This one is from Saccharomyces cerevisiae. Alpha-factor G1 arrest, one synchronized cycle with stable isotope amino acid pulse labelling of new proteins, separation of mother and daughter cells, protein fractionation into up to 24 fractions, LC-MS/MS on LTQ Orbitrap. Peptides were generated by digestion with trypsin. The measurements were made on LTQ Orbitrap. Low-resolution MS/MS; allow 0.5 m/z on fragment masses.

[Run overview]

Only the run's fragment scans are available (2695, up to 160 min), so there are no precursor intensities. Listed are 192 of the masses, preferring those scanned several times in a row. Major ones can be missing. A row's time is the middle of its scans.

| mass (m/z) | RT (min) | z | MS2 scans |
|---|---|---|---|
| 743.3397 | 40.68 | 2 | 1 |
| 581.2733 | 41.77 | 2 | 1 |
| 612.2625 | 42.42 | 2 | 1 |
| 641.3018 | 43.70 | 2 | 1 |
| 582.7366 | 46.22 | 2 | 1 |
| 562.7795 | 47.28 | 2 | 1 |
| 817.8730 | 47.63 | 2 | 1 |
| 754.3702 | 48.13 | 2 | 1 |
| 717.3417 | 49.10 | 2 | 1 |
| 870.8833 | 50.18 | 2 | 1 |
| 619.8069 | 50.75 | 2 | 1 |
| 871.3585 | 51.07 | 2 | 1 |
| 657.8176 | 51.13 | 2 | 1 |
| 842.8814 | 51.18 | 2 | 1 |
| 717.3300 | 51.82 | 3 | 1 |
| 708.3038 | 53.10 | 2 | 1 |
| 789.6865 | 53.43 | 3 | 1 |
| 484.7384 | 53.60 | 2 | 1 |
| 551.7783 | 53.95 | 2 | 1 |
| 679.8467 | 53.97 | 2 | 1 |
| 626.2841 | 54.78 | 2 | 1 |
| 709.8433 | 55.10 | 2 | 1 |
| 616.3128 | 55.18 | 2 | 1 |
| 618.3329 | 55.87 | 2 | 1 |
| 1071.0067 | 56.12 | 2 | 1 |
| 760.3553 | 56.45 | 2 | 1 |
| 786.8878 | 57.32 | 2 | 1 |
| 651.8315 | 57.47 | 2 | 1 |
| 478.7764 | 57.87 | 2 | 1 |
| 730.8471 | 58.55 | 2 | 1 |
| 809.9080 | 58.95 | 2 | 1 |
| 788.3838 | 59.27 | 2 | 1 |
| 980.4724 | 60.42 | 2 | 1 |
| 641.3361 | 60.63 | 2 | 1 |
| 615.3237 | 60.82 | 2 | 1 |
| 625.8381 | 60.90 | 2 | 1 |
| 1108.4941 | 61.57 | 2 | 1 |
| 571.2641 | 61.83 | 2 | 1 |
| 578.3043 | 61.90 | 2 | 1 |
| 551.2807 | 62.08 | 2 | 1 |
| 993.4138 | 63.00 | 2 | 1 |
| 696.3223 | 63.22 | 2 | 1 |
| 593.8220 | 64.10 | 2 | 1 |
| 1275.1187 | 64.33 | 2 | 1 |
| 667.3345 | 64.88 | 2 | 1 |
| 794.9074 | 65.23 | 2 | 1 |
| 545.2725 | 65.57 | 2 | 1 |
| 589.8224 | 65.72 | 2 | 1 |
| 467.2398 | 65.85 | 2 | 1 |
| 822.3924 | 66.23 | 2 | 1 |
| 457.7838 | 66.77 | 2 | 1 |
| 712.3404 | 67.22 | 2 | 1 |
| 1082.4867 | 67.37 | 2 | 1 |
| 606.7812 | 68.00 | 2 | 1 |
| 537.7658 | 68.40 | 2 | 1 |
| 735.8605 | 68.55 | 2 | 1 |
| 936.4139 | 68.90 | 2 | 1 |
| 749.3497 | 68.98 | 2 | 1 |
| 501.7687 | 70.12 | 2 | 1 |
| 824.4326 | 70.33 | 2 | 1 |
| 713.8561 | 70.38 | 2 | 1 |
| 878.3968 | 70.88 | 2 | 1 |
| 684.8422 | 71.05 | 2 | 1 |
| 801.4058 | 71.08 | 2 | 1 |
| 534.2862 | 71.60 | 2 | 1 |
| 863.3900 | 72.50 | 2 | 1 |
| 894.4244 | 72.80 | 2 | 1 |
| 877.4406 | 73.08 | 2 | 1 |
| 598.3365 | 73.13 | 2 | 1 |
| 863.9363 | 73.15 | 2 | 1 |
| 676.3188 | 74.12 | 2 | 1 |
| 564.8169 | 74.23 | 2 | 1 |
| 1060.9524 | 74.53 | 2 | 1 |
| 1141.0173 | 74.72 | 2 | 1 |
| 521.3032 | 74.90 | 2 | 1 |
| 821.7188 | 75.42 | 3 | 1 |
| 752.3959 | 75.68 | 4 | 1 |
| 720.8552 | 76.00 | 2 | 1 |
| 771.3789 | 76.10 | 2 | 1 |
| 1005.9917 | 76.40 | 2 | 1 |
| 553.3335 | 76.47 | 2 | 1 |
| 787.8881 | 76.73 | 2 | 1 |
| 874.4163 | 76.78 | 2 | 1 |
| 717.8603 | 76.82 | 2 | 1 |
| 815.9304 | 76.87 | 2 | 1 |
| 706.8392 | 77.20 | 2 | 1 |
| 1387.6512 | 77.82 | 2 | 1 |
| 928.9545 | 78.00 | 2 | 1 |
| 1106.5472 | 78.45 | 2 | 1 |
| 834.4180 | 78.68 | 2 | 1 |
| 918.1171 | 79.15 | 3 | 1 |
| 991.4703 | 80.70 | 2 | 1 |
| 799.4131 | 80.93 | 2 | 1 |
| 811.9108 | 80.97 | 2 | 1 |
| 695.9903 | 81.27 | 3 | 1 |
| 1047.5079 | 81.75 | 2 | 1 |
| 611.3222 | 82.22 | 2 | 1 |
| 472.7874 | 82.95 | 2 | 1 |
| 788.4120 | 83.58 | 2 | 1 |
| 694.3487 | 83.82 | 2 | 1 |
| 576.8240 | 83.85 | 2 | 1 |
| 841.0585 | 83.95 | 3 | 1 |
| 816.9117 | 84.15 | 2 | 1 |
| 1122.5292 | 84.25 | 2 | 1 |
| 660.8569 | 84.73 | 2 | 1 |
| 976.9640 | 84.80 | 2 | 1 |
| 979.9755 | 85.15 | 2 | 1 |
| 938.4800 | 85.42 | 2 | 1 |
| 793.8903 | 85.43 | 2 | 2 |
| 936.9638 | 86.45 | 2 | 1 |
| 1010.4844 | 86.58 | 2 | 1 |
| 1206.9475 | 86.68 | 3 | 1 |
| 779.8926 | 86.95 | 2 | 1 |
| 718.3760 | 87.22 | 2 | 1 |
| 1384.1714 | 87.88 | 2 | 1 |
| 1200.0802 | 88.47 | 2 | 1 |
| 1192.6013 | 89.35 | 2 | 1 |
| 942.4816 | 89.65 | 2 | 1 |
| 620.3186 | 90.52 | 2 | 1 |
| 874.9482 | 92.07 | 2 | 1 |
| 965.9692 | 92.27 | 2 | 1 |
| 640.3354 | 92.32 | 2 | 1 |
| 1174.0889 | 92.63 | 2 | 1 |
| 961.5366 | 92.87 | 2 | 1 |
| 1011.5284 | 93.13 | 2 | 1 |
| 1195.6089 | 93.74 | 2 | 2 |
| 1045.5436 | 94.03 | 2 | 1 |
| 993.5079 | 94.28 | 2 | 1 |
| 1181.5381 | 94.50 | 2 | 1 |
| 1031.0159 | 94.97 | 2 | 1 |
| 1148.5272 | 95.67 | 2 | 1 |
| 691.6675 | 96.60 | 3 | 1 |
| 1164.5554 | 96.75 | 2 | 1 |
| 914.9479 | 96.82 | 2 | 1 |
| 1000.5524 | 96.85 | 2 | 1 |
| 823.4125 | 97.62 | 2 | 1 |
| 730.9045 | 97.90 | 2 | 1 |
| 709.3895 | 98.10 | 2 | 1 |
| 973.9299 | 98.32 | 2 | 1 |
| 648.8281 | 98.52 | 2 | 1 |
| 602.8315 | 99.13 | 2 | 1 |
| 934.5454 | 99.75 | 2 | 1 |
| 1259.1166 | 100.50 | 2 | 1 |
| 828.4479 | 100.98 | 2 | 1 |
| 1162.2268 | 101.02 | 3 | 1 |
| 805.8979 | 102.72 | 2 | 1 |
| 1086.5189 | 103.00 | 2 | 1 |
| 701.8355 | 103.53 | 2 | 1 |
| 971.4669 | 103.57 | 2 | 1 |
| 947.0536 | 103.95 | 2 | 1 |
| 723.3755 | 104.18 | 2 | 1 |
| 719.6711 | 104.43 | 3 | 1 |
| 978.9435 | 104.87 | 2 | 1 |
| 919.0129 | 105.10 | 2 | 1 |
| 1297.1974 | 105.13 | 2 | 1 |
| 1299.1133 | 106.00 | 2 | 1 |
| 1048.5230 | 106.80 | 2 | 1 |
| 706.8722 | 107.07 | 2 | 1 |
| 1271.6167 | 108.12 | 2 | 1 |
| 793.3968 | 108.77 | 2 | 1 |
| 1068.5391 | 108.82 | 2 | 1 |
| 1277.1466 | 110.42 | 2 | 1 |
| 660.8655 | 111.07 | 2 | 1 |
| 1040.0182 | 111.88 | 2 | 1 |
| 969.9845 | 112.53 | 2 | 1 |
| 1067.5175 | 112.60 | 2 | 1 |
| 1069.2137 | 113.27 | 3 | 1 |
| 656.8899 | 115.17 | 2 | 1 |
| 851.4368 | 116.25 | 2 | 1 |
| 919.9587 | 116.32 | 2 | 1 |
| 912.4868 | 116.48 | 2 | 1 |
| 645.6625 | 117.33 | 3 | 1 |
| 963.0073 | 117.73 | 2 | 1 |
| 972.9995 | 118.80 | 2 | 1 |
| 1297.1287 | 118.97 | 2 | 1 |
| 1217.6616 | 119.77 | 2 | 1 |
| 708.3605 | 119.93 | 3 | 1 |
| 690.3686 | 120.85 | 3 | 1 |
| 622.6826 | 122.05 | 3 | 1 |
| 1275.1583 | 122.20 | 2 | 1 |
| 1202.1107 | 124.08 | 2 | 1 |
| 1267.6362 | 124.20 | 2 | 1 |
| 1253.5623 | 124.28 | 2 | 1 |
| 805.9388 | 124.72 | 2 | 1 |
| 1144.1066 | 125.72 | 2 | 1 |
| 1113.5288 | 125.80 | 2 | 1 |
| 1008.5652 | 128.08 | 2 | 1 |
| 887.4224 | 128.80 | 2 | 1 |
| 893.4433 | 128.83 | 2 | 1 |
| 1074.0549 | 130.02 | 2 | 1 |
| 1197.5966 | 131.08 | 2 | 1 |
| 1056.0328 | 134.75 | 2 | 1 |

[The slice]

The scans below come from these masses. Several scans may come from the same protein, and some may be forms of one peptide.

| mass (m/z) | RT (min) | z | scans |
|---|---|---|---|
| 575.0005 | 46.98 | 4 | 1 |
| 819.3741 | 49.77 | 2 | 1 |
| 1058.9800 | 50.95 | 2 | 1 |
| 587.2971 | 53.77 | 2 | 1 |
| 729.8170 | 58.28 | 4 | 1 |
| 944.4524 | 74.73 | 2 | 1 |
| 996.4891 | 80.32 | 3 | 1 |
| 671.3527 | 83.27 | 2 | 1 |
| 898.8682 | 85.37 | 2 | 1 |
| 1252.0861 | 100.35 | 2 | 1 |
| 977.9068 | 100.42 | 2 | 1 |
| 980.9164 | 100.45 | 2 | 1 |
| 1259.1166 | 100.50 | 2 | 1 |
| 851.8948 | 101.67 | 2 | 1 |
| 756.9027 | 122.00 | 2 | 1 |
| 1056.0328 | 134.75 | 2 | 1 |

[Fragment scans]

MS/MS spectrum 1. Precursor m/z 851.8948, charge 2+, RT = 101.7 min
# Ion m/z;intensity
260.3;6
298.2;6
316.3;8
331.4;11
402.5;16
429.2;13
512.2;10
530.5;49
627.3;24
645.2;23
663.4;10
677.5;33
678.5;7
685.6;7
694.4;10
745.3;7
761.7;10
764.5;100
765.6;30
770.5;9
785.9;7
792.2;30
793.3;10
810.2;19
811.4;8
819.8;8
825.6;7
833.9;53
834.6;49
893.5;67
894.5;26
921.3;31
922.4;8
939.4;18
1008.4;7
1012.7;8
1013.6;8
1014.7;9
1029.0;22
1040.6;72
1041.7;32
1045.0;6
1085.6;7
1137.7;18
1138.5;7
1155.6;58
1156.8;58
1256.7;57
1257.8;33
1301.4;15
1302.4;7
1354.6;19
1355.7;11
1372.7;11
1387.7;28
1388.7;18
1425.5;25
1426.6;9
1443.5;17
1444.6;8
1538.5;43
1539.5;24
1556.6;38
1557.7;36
Fragment assignments:
260.3 y2
331.4 y3
402.5 y4
530.5 y5
677.5 y6
764.5 y7
893.5 y8
1040.6 y9
1155.6 y10
1256.7 y11
1387.7 y12
694.4 y12 2+
316.3 b2
663.4 b5
810.2 b6
939.4 b7
1372.7 b11
1443.5 b12
1556.6 b13
1137.7 y10-H2O
685.6 y12-H2O 2+
298.2 b2-H2O
429.2 b3-H2O
645.2 b5-H2O
921.3 b7-H2O
1008.4 b8-H2O
1354.6 b11-H2O
678.5 y6 isotope
765.6 y7 isotope
811.4 b6 isotope
894.5 y8 isotope
1041.7 y9 isotope
1257.8 y11 isotope
1355.7 b11-H2O isotope
1388.7 y12 isotope
1444.6 b12 isotope
1557.7 b13 isotope
Leading candidate: EWMTDFESFQAAIK (confidence 0.99)

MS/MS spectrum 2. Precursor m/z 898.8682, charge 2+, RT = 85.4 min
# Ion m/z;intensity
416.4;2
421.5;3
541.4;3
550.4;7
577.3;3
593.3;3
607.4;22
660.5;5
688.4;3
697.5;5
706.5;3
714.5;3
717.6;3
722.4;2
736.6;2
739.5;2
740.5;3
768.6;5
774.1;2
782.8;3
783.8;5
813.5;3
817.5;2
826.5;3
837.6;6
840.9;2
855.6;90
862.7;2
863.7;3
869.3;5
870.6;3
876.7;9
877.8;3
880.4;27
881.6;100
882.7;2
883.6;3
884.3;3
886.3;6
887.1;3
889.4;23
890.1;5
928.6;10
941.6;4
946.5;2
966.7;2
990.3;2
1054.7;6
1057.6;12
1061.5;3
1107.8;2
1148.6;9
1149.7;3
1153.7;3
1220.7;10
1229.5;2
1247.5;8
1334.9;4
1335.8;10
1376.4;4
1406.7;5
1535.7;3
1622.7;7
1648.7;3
Fragment assignments:
421.5 y3
550.4 y4
697.5 y5
928.6 y7
1057.6 y8
1220.7 y9
1335.8 y10
1406.7 y11
1535.7 y12
577.3 b5
740.5 b6
869.3 b7
1247.5 b10
1376.4 b11
1622.7 b13
722.4 b6-H2O
1229.5 b10-H2O
Leading candidate: C(cam)TEADYEC(cam)AFEFVR (confidence 0.99)

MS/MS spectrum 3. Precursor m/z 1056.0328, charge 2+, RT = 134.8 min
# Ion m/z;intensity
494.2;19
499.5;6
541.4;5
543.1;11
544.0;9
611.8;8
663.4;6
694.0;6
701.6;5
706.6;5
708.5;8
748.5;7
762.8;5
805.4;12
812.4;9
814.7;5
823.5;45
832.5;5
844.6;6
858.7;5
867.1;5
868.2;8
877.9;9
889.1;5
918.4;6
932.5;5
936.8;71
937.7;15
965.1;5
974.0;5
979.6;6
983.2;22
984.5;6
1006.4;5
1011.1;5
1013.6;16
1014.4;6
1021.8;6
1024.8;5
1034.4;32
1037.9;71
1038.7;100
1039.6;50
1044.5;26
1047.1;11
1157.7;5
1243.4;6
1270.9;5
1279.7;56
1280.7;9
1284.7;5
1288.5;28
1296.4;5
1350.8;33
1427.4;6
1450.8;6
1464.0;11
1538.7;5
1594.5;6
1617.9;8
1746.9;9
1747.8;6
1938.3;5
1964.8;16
Fragment assignments:
494.2 y4
708.5 y6
823.5 y7
936.8 y8
1279.7 y11
1350.8 y12
1464.0 y13
832.5 b8
1288.5 b12
1746.9 b16
1964.8 b18
805.4 y7-H2O
1044.5 b10-H2O
1157.7 b11-H2O
1270.9 b12-H2O
1047.1 precursor-H2O 2+
937.7 y8 isotope
1280.7 y11 isotope
1747.8 b16 isotope
Leading candidate: SQEMTALATELLDTIEAFK (confidence 0.99)

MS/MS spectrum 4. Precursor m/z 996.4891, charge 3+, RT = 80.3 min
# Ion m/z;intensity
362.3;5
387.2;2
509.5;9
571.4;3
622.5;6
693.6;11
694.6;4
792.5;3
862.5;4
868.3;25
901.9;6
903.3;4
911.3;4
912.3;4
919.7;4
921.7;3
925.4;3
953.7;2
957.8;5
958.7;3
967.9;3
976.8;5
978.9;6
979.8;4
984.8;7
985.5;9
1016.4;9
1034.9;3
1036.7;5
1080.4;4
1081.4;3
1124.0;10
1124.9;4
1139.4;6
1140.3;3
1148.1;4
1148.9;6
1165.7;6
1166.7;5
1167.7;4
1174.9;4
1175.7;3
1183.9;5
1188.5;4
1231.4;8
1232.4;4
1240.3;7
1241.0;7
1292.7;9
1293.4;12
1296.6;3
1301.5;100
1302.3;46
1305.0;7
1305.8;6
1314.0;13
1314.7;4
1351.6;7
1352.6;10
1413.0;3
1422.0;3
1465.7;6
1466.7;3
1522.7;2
Fragment assignments:
362.3 y3
509.5 y4
622.5 y5
693.6 y6
792.5 y7
921.7 y8
1165.7 y10
1465.7 y13
911.3 y16 2+
1016.4 y18 2+
1080.4 y19 2+
1124.0 y20 2+
1188.5 y21 2+
1301.5 y23 2+
387.2 b4
1522.7 b14
976.8 b18 2+
1183.9 b22 2+
1240.3 b23 2+
1314.0 b24 2+
1231.4 b23-H2O 2+
694.6 y6 isotope
1166.7 y10 isotope
1466.7 y13 isotope
Leading candidate: VDATPEESKPINLQNGEEDEVALFSQK (confidence 0.99)

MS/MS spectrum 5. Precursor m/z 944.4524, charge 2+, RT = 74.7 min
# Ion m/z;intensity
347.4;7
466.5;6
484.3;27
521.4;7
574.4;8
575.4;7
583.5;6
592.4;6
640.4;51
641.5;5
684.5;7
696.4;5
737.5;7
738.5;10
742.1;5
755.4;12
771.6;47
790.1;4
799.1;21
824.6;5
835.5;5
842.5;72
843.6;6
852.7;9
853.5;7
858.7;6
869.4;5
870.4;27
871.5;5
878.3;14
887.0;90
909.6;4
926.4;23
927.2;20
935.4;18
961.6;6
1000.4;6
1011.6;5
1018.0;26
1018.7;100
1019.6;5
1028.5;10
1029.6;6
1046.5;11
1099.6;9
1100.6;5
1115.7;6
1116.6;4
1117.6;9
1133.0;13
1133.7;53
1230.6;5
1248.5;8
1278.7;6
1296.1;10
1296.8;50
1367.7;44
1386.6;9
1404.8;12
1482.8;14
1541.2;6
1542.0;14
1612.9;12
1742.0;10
Fragment assignments: none made
Leading candidate: no reliable match

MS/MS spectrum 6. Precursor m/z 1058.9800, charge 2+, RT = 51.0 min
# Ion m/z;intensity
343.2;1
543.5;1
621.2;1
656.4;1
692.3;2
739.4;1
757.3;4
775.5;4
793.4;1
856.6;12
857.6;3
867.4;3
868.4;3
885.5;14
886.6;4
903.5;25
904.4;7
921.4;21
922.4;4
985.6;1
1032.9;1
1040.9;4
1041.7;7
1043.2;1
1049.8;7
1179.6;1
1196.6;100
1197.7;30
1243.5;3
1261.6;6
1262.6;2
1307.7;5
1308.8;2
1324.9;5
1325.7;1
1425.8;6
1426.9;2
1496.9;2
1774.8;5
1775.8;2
Fragment assignments:
343.2 y3
543.5 y5
856.6 y8
985.6 y9
1196.6 y11
1324.9 y12
1425.8 y13
1496.9 y14
692.3 b7
793.4 b8
921.4 b9
1261.6 b12
1774.8 b17
1307.7 y12-NH3
775.5 b8-H2O
903.5 b9-H2O
1243.5 b12-H2O
857.6 y8 isotope
922.4 b9 isotope
1197.7 y11 isotope
1262.6 b12 isotope
1308.8 y12-NH3 isotope
1325.7 y12 isotope
1426.9 y13 isotope
1775.8 b17 isotope
Leading candidate: TSTSDEATQPNEPSEAEPVK (confidence 0.90)

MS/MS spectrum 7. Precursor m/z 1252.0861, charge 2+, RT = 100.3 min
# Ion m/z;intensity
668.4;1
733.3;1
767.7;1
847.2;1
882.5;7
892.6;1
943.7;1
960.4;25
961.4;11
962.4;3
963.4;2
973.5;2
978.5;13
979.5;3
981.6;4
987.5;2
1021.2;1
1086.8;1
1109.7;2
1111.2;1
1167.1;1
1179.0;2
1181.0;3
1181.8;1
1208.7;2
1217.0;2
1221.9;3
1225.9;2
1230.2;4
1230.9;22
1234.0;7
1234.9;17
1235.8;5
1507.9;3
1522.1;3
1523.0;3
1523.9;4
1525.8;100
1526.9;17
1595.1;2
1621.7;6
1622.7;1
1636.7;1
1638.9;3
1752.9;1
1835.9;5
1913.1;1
Fragment assignments:
668.4 y6
882.5 y8
981.6 y9
1525.8 y14
1638.9 y15
978.5 b8
1621.7 b14
1835.9 b16
1507.9 y14-H2O
733.3 b6-H2O
960.4 b8-H2O
979.5 b8 isotope
1526.9 y14 isotope
1622.7 b14 isotope
Leading candidate: EMAMQC(cam)NIPSC(cam)SIVDVDSILSK(+6) (confidence 0.99)

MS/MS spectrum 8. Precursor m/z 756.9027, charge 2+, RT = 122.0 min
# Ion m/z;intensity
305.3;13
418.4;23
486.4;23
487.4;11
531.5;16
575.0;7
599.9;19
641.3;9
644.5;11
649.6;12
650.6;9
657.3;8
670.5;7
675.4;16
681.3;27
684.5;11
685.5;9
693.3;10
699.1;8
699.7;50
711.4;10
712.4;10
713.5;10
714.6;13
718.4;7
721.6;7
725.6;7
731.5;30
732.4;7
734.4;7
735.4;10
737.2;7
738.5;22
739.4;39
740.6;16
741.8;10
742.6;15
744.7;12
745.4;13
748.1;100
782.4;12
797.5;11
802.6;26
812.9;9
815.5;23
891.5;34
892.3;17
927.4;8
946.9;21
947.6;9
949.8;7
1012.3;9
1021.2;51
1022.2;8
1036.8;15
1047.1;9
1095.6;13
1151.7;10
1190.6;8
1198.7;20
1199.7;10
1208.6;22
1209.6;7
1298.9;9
Fragment assignments:
305.3 y3
418.4 y4
531.5 y5
644.5 y6
731.5 y7
802.6 y8
949.8 y9
1036.8 y10
1151.7 y11
1298.9 y12
711.4 b6
782.4 b7
1095.6 b10
1208.6 b11
714.6 y7-NH3
1190.6 b11-H2O
748.1 precursor-H2O 2+
732.4 y7 isotope
1209.6 b11 isotope
Leading candidate: VDFDSFASLLLTGK (confidence 0.99)

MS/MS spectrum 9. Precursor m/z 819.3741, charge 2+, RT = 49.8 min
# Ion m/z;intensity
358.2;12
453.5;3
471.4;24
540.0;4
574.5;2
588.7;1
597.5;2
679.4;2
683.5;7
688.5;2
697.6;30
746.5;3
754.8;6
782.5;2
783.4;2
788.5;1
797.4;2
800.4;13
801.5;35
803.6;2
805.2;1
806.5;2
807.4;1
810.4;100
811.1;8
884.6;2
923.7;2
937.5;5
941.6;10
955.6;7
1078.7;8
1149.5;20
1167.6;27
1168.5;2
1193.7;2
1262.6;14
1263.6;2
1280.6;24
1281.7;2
Fragment assignments:
358.2 y3
471.4 y4
683.5 y6
797.4 y7
941.6 y9
1078.7 y10
540.0 y10 2+
955.6 b9
1167.6 b11
1280.6 b12
453.5 y4-H2O
923.7 y9-H2O
688.5 y13-H2O 2+
679.4 b6-H2O
937.5 b9-H2O
1149.5 b11-H2O
1262.6 b12-H2O
697.6 b6 or y13 2+
810.4 precursor-H2O 2+
1168.5 b11 isotope
1281.7 b12 isotope
Leading candidate: EDSLDHGSNPDLPNK (confidence 0.99)

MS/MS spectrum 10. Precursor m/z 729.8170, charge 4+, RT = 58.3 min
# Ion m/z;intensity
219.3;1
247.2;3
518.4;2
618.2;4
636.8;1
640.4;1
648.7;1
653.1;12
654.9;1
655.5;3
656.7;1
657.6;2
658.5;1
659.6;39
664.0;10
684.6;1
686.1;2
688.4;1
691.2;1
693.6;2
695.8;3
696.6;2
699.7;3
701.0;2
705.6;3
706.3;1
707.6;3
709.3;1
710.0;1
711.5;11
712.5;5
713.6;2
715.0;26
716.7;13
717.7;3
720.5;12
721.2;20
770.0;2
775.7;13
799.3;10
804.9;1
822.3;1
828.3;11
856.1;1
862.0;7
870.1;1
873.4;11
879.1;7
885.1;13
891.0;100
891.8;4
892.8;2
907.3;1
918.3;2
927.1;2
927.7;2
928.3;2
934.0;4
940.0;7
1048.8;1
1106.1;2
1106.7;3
Fragment assignments:
618.2 y15 3+
1106.1 y18 2+
775.7 y19 3+
799.3 y20 3+
828.3 y21 3+
862.0 y22 3+
891.0 y23 3+
940.0 y24 3+
247.2 b2
Leading candidate: VFSTSAIDEDNENEHQDDTEDQIHK (confidence 0.99)

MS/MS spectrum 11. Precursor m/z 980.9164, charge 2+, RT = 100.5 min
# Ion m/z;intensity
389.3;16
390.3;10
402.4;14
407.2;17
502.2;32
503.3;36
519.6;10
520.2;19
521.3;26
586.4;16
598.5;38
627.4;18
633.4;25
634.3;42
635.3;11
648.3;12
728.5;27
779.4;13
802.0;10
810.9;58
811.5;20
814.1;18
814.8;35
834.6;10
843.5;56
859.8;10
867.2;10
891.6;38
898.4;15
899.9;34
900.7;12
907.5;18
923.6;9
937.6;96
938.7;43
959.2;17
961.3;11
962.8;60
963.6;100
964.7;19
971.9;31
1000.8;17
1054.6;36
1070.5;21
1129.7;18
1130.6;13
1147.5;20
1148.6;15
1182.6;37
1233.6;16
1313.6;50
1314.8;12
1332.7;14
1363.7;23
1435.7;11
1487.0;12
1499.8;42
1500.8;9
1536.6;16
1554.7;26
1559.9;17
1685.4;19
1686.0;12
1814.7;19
Fragment assignments:
627.4 y5
728.5 y6
891.6 y7
1054.6 y8
1182.6 y9
1313.6 y10
1499.8 y12
1686.0 y13
843.5 y13 2+
923.6 y14 2+
648.3 b5
779.4 b6
907.5 b7
1070.5 b8
1233.6 b9
1435.7 b11
834.6 y13-H2O 2+
971.9 precursor-H2O 2+
1314.8 y10 isotope
1500.8 y12 isotope
Leading candidate: DC(cam)WGEMQYYTTLMEK(+6) (confidence 0.99)

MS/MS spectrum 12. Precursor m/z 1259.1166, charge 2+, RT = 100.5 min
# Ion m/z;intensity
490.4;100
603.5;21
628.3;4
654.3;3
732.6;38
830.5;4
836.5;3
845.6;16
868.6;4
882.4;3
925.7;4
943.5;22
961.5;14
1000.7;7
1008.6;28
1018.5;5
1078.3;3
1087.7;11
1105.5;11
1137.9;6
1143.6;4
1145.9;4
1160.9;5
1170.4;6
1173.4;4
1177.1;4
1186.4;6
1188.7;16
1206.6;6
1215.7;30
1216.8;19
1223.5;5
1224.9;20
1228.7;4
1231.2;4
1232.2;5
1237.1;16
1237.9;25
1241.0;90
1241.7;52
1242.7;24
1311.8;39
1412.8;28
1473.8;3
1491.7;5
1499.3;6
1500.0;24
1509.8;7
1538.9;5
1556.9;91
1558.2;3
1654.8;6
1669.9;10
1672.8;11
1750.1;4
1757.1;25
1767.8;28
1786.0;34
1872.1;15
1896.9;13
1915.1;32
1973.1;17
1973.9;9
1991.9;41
Fragment assignments:
490.4 y4
603.5 y5
732.6 y6
845.6 y7
1008.6 y8
1137.9 y9
1224.9 y10
1311.8 y11
1412.8 y12
1500.0 y13
1556.9 y14
1669.9 y15
1757.1 y16
1872.1 y17
1973.1 y18
961.5 b10
1018.5 b11
1105.5 b12
1206.6 b13
1509.8 b16
1672.8 b17
1786.0 b18
1915.1 b19
1538.9 y14-H2O
628.3 b7-H2O
830.5 b9-H2O
943.5 b10-H2O
1000.7 b11-H2O
1087.7 b12-H2O
1188.7 b13-H2O
1491.7 b16-H2O
1654.8 b17-H2O
1767.8 b18-H2O
1896.9 b19-H2O
Leading candidate: ASATDVTDSLGSTSSEYIEIPFVK (confidence 0.99)

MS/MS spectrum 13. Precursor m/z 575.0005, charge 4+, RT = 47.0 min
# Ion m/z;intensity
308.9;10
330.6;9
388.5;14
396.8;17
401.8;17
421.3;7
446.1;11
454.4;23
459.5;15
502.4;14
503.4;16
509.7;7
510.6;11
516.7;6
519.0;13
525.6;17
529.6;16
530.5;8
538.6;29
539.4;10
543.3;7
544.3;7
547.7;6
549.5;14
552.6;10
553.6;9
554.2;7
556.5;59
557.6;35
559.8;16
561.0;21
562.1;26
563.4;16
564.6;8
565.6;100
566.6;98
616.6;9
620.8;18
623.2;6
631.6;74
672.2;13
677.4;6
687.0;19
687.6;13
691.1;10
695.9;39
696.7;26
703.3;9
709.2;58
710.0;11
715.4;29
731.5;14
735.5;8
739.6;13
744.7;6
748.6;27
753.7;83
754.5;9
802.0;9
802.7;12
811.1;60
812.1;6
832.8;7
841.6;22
Fragment assignments:
388.5 y3
503.4 y4
308.9 y5 2+
731.5 y6
516.7 y9 2+
631.6 y11 2+
695.9 y12 2+
753.7 y13 2+
811.1 y14 2+
677.4 b6
396.8 b7 2+
454.4 b8 2+
691.1 b12 2+
748.6 b13 2+
841.6 b15 2+
Leading candidate: GPEHQQDDEDNDDADIDLKK (confidence 0.99)

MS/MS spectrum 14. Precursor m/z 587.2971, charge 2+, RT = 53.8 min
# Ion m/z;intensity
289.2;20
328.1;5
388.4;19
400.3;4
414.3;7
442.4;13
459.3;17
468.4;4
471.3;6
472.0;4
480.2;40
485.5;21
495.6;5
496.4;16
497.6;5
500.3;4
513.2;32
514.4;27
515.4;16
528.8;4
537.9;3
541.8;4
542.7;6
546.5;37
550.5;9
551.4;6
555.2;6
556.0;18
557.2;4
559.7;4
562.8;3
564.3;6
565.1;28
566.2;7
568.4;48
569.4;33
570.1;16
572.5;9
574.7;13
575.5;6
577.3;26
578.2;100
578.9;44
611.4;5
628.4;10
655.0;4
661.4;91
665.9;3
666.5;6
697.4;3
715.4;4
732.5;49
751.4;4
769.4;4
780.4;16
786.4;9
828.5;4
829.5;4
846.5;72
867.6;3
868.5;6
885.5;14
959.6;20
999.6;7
Fragment assignments:
289.2 y2
388.4 y3
459.3 y4
546.5 y5
661.4 y6
732.5 y7
846.5 y8
959.6 y9
480.2 y9 2+
537.9 y10 2+
442.4 b4
513.2 b5
628.4 b6
715.4 b7
786.4 b8
885.5 b9
999.6 b10
828.5 y8-H2O
496.4 b5-NH3
611.4 b6-NH3
697.4 b7-H2O
769.4 b8-NH3
867.6 b9-H2O
868.5 b9-NH3
414.3 a4
578.2 precursor-H2O 2+
497.6 b5-NH3 isotope
Leading candidate: VDINADSAVNR (confidence 0.99)

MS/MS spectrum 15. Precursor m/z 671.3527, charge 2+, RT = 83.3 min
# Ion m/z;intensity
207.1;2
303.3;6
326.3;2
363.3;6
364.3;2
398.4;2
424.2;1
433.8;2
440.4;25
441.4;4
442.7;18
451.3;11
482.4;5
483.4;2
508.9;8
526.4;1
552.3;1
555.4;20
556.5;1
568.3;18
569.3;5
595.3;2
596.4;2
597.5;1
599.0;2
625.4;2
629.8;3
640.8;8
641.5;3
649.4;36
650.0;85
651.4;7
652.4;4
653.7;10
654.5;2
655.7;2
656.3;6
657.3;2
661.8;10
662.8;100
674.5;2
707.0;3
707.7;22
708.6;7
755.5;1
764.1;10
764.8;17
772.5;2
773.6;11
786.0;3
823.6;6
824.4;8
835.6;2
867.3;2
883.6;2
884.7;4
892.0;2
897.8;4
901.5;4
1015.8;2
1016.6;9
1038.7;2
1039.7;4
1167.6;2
Fragment assignments:
303.3 y2
773.6 y6
901.5 y7
451.3 y7 2+
656.3 b6
1039.7 b9
1167.6 b10
884.7 y7-NH3
662.8 precursor-H2O 2+
657.3 b6 isotope
Leading candidate: EVDPQSARRQR (confidence 0.85); EVPDQSARRQR (confidence 0.10)
The peaks leave doubt about the order of one residue pair.

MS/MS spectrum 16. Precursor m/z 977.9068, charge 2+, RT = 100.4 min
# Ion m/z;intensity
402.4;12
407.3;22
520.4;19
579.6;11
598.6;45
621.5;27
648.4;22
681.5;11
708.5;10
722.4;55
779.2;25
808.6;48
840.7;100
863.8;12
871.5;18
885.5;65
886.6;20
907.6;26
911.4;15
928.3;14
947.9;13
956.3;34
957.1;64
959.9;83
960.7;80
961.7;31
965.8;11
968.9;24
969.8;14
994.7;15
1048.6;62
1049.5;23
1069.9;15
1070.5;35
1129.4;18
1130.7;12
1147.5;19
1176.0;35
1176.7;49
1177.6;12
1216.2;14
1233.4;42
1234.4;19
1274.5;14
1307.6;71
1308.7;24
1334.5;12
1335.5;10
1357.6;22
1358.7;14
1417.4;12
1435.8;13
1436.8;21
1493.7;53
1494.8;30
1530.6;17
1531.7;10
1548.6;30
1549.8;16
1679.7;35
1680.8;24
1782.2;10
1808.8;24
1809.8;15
Relative to scan 11, this peptide measures about 6.02 Da lighter. Shared peaks include that scan's b6, b8 and b9. Moved by the same mass: scan 11's y5 to 621.5, y6 to 722.4, y7 to 885.5, y8 to 1048.6, y9 to 1176.7.
Fragment assignments:
407.3 y3
520.4 y4
621.5 y5
722.4 y6
885.5 y7
1048.6 y8
1176.7 y9
1307.6 y10
1436.8 y11
1493.7 y12
840.7 y13 2+
779.2 b6
1070.5 b8
1233.4 b9
1334.5 b10
1548.6 b12
1808.8 b14
1530.6 b12-H2O
1679.7 b13 or y13
968.9 precursor-H2O 2+
886.6 y7 isotope
1049.5 y8 isotope
1177.6 y9 isotope
1234.4 b9 isotope
1308.7 y10 isotope
1335.5 b10 isotope
1494.8 y12 isotope
1531.7 b12-H2O isotope
1549.8 b12 isotope
1809.8 b14 isotope
Leading candidate: DC(cam)WGEMQYYTTLMEK (confidence 0.99)

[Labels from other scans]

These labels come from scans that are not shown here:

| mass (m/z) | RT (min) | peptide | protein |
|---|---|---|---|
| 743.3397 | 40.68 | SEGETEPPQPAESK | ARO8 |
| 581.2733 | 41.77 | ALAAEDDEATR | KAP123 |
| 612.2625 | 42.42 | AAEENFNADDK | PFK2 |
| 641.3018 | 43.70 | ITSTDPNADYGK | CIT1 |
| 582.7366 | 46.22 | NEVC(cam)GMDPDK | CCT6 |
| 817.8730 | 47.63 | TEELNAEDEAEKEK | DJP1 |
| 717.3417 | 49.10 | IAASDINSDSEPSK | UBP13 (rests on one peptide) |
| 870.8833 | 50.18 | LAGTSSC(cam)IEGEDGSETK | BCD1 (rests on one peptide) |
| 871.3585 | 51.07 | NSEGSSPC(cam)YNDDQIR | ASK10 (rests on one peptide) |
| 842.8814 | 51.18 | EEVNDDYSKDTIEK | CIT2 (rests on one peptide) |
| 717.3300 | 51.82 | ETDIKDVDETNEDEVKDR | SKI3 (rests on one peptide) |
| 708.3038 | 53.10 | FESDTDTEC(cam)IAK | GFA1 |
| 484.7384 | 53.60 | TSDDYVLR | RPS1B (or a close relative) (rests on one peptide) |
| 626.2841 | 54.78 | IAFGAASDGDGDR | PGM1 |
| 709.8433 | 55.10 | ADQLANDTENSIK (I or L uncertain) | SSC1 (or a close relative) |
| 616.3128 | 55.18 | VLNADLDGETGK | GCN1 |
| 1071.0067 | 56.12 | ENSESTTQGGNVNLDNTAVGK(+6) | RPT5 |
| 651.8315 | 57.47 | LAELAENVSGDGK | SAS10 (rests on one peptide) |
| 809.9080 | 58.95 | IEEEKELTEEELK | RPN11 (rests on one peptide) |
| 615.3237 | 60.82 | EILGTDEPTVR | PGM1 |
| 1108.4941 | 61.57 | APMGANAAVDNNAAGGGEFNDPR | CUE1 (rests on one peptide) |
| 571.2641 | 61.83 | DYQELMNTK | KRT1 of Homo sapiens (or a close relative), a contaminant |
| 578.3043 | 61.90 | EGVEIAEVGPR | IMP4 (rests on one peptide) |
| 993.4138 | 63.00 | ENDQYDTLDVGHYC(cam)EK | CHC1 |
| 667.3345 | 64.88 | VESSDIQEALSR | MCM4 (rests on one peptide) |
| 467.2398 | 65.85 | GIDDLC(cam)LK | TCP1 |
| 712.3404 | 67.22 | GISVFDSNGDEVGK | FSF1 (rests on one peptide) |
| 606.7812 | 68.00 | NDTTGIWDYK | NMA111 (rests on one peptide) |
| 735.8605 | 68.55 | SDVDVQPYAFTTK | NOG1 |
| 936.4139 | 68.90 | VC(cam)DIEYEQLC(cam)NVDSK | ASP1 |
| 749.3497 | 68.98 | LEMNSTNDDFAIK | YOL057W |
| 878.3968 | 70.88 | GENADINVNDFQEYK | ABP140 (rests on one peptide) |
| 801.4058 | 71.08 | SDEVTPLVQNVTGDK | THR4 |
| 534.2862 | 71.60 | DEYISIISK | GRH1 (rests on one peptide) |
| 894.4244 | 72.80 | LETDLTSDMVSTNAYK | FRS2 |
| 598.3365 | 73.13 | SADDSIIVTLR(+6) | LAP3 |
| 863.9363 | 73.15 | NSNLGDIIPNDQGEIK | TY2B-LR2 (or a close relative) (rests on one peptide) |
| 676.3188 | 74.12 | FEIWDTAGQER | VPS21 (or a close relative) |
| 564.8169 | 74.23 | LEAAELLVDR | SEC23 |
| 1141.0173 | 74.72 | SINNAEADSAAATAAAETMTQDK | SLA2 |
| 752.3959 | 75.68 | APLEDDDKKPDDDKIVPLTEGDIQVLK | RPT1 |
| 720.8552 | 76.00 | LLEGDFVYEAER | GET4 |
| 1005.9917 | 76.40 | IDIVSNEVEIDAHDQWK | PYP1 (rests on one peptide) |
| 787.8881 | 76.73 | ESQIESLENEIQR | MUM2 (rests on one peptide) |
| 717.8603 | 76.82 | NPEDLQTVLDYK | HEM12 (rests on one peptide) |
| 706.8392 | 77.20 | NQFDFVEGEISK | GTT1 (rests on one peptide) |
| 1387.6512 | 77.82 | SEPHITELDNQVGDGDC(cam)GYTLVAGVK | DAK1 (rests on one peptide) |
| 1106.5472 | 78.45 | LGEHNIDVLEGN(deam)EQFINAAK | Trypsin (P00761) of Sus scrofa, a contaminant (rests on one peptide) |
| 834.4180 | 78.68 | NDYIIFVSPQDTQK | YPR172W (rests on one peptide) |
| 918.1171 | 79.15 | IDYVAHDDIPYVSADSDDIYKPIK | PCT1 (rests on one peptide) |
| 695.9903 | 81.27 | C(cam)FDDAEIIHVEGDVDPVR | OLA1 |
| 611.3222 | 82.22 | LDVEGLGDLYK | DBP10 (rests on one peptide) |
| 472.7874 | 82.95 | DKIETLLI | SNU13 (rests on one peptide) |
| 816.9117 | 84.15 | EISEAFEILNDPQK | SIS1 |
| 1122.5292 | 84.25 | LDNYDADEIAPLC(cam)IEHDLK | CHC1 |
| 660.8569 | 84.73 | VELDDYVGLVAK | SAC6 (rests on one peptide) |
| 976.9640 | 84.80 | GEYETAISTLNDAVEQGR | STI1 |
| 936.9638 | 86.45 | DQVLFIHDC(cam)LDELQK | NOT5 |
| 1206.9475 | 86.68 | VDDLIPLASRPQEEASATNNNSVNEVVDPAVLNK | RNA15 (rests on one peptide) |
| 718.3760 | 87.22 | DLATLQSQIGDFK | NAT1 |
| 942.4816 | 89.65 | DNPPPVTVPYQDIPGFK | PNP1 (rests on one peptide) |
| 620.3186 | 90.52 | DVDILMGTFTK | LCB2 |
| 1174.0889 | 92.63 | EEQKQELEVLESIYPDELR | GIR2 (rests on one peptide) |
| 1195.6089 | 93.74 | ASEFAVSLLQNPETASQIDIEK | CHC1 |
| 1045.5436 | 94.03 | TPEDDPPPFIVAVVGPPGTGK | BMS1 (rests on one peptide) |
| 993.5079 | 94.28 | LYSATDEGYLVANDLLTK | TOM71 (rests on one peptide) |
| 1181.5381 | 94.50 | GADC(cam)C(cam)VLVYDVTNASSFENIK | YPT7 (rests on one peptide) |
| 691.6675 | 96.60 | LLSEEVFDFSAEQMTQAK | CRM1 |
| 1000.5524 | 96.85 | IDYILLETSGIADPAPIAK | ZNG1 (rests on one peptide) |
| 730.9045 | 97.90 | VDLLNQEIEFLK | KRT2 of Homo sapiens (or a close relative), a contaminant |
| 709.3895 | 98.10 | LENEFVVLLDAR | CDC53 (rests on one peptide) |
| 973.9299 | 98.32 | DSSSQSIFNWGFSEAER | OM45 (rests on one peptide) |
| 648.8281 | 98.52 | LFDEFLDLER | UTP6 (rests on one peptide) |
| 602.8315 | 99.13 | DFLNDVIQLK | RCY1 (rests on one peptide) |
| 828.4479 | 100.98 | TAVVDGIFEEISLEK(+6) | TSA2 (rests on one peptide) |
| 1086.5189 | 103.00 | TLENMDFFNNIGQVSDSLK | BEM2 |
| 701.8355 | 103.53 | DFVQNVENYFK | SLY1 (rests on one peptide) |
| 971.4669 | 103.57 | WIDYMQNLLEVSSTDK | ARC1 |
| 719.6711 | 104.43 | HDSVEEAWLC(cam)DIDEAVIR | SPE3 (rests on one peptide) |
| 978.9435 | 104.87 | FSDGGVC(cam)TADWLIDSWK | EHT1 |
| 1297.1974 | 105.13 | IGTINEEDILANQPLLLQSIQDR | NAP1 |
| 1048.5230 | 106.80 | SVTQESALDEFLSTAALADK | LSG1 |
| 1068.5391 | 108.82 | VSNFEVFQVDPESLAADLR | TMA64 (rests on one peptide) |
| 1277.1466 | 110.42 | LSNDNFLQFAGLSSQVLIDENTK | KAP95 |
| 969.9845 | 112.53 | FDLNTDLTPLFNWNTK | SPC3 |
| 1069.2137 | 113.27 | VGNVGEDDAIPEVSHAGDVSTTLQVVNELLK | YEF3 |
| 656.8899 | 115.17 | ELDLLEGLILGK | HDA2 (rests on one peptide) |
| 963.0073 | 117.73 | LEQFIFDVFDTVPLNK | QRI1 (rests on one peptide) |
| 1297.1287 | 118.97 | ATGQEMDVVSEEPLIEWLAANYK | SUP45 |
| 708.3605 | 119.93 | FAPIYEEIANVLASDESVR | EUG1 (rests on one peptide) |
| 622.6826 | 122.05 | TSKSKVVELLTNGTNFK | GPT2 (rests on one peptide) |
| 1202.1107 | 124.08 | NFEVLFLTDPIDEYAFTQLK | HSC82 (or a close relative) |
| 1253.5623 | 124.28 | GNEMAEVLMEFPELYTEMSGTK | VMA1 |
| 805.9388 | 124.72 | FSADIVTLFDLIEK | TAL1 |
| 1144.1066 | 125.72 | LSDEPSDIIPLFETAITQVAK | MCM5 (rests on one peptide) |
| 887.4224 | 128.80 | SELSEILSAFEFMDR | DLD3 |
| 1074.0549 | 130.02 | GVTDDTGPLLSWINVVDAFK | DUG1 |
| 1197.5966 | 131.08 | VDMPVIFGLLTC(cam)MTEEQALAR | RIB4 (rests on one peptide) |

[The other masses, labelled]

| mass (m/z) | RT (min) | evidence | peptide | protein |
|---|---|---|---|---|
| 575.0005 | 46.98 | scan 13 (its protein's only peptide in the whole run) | GPEHQQDDEDNDDADIDLKK | CBF1 (rests on one peptide) |
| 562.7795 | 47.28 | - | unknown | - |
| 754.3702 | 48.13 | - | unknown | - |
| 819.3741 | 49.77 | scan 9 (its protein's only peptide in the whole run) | EDSLDHGSNPDLPNK | TWF1 (rests on one peptide) |
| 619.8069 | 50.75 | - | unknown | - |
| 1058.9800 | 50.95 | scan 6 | TSTSDEATQPNEPSEAEPVK | SOK2 |
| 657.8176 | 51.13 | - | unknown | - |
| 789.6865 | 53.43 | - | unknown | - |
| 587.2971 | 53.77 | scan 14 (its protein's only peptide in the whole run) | VDINADSAVNR | PRP28 (rests on one peptide) |
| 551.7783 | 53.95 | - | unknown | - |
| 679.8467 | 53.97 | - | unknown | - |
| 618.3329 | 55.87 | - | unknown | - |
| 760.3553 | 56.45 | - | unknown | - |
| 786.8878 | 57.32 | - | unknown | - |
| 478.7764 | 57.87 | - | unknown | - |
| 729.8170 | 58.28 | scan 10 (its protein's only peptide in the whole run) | VFSTSAIDEDNENEHQDDTEDQIHK | TGL1 (rests on one peptide) |
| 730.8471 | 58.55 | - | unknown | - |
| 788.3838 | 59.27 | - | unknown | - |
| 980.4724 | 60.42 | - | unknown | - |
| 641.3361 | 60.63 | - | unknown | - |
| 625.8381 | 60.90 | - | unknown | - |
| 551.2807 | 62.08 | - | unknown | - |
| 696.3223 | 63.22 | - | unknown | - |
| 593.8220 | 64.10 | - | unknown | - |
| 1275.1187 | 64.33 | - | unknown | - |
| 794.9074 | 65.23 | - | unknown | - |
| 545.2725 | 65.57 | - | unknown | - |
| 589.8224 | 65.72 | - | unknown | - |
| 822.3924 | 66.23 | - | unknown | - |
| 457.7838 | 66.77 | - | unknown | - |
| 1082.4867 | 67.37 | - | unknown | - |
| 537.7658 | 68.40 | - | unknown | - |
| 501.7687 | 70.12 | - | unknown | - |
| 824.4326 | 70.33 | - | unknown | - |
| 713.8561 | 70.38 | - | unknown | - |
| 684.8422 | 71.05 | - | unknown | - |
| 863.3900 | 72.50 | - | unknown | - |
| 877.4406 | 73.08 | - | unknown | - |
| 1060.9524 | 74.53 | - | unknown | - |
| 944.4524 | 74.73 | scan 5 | unknown | - |
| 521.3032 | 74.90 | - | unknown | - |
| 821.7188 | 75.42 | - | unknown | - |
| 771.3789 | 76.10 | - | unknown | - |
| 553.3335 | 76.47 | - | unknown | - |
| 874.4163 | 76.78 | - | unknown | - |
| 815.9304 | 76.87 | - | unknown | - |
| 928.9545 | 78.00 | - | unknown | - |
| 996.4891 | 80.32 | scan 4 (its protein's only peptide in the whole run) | VDATPEESKPINLQNGEEDEVALFSQK | NUP2 (rests on one peptide) |
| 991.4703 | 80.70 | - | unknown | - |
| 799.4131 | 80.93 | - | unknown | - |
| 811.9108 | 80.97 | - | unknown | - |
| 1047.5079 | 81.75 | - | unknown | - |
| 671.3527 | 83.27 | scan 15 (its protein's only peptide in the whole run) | EVDPQSARRQR | SDS24 (rests on one peptide) |
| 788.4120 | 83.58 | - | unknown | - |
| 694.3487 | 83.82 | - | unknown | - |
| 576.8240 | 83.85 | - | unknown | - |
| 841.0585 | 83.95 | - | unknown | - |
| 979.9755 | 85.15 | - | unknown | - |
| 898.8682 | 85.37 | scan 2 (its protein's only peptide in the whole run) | C(cam)TEADYEC(cam)AFEFVR | PEP1 (rests on one peptide) |
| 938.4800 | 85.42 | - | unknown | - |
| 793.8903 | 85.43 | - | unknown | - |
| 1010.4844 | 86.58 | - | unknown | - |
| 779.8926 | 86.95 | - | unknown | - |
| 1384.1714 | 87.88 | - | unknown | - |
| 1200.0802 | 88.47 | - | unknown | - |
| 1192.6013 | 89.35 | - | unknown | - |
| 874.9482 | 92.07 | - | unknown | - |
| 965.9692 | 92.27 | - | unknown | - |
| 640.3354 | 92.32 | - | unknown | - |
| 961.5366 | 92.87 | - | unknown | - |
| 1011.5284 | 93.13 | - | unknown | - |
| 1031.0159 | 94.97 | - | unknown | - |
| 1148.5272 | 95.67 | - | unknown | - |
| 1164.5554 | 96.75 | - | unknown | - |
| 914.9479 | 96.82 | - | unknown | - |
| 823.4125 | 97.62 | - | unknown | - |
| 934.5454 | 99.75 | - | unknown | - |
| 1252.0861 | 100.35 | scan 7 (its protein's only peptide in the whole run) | EMAMQC(cam)NIPSC(cam)SIVDVDSILSK(+6) | NMD4 (rests on one peptide) |
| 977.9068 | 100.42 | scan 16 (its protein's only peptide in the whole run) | DC(cam)WGEMQYYTTLMEK | MNN10 (rests on one peptide) |
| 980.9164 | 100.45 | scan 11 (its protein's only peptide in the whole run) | DC(cam)WGEMQYYTTLMEK(+6) | MNN10 (rests on one peptide) |
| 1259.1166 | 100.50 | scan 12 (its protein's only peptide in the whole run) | ASATDVTDSLGSTSSEYIEIPFVK | CKI1 (rests on one peptide) |
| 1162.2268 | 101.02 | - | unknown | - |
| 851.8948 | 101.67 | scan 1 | EWMTDFESFQAAIK | NPA3 |
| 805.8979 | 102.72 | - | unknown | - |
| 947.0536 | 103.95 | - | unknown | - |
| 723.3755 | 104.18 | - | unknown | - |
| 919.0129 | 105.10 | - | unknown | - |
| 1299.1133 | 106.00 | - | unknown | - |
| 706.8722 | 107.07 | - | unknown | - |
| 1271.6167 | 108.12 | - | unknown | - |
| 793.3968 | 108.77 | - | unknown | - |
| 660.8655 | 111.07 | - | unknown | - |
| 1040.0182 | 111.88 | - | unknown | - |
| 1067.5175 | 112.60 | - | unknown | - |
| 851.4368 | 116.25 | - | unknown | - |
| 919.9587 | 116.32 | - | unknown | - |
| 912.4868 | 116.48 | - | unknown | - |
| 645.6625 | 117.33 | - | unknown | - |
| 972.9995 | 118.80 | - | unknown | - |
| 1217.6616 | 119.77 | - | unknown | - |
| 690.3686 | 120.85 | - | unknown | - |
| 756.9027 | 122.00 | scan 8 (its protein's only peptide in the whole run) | VDFDSFASLLLTGK | SCD5 (rests on one peptide) |
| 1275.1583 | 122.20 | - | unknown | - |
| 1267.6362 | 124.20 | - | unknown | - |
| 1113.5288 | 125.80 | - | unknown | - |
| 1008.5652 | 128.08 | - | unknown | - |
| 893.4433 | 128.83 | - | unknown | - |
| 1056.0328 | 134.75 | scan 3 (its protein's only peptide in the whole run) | SQEMTALATELLDTIEAFK | VTA1 (rests on one peptide) |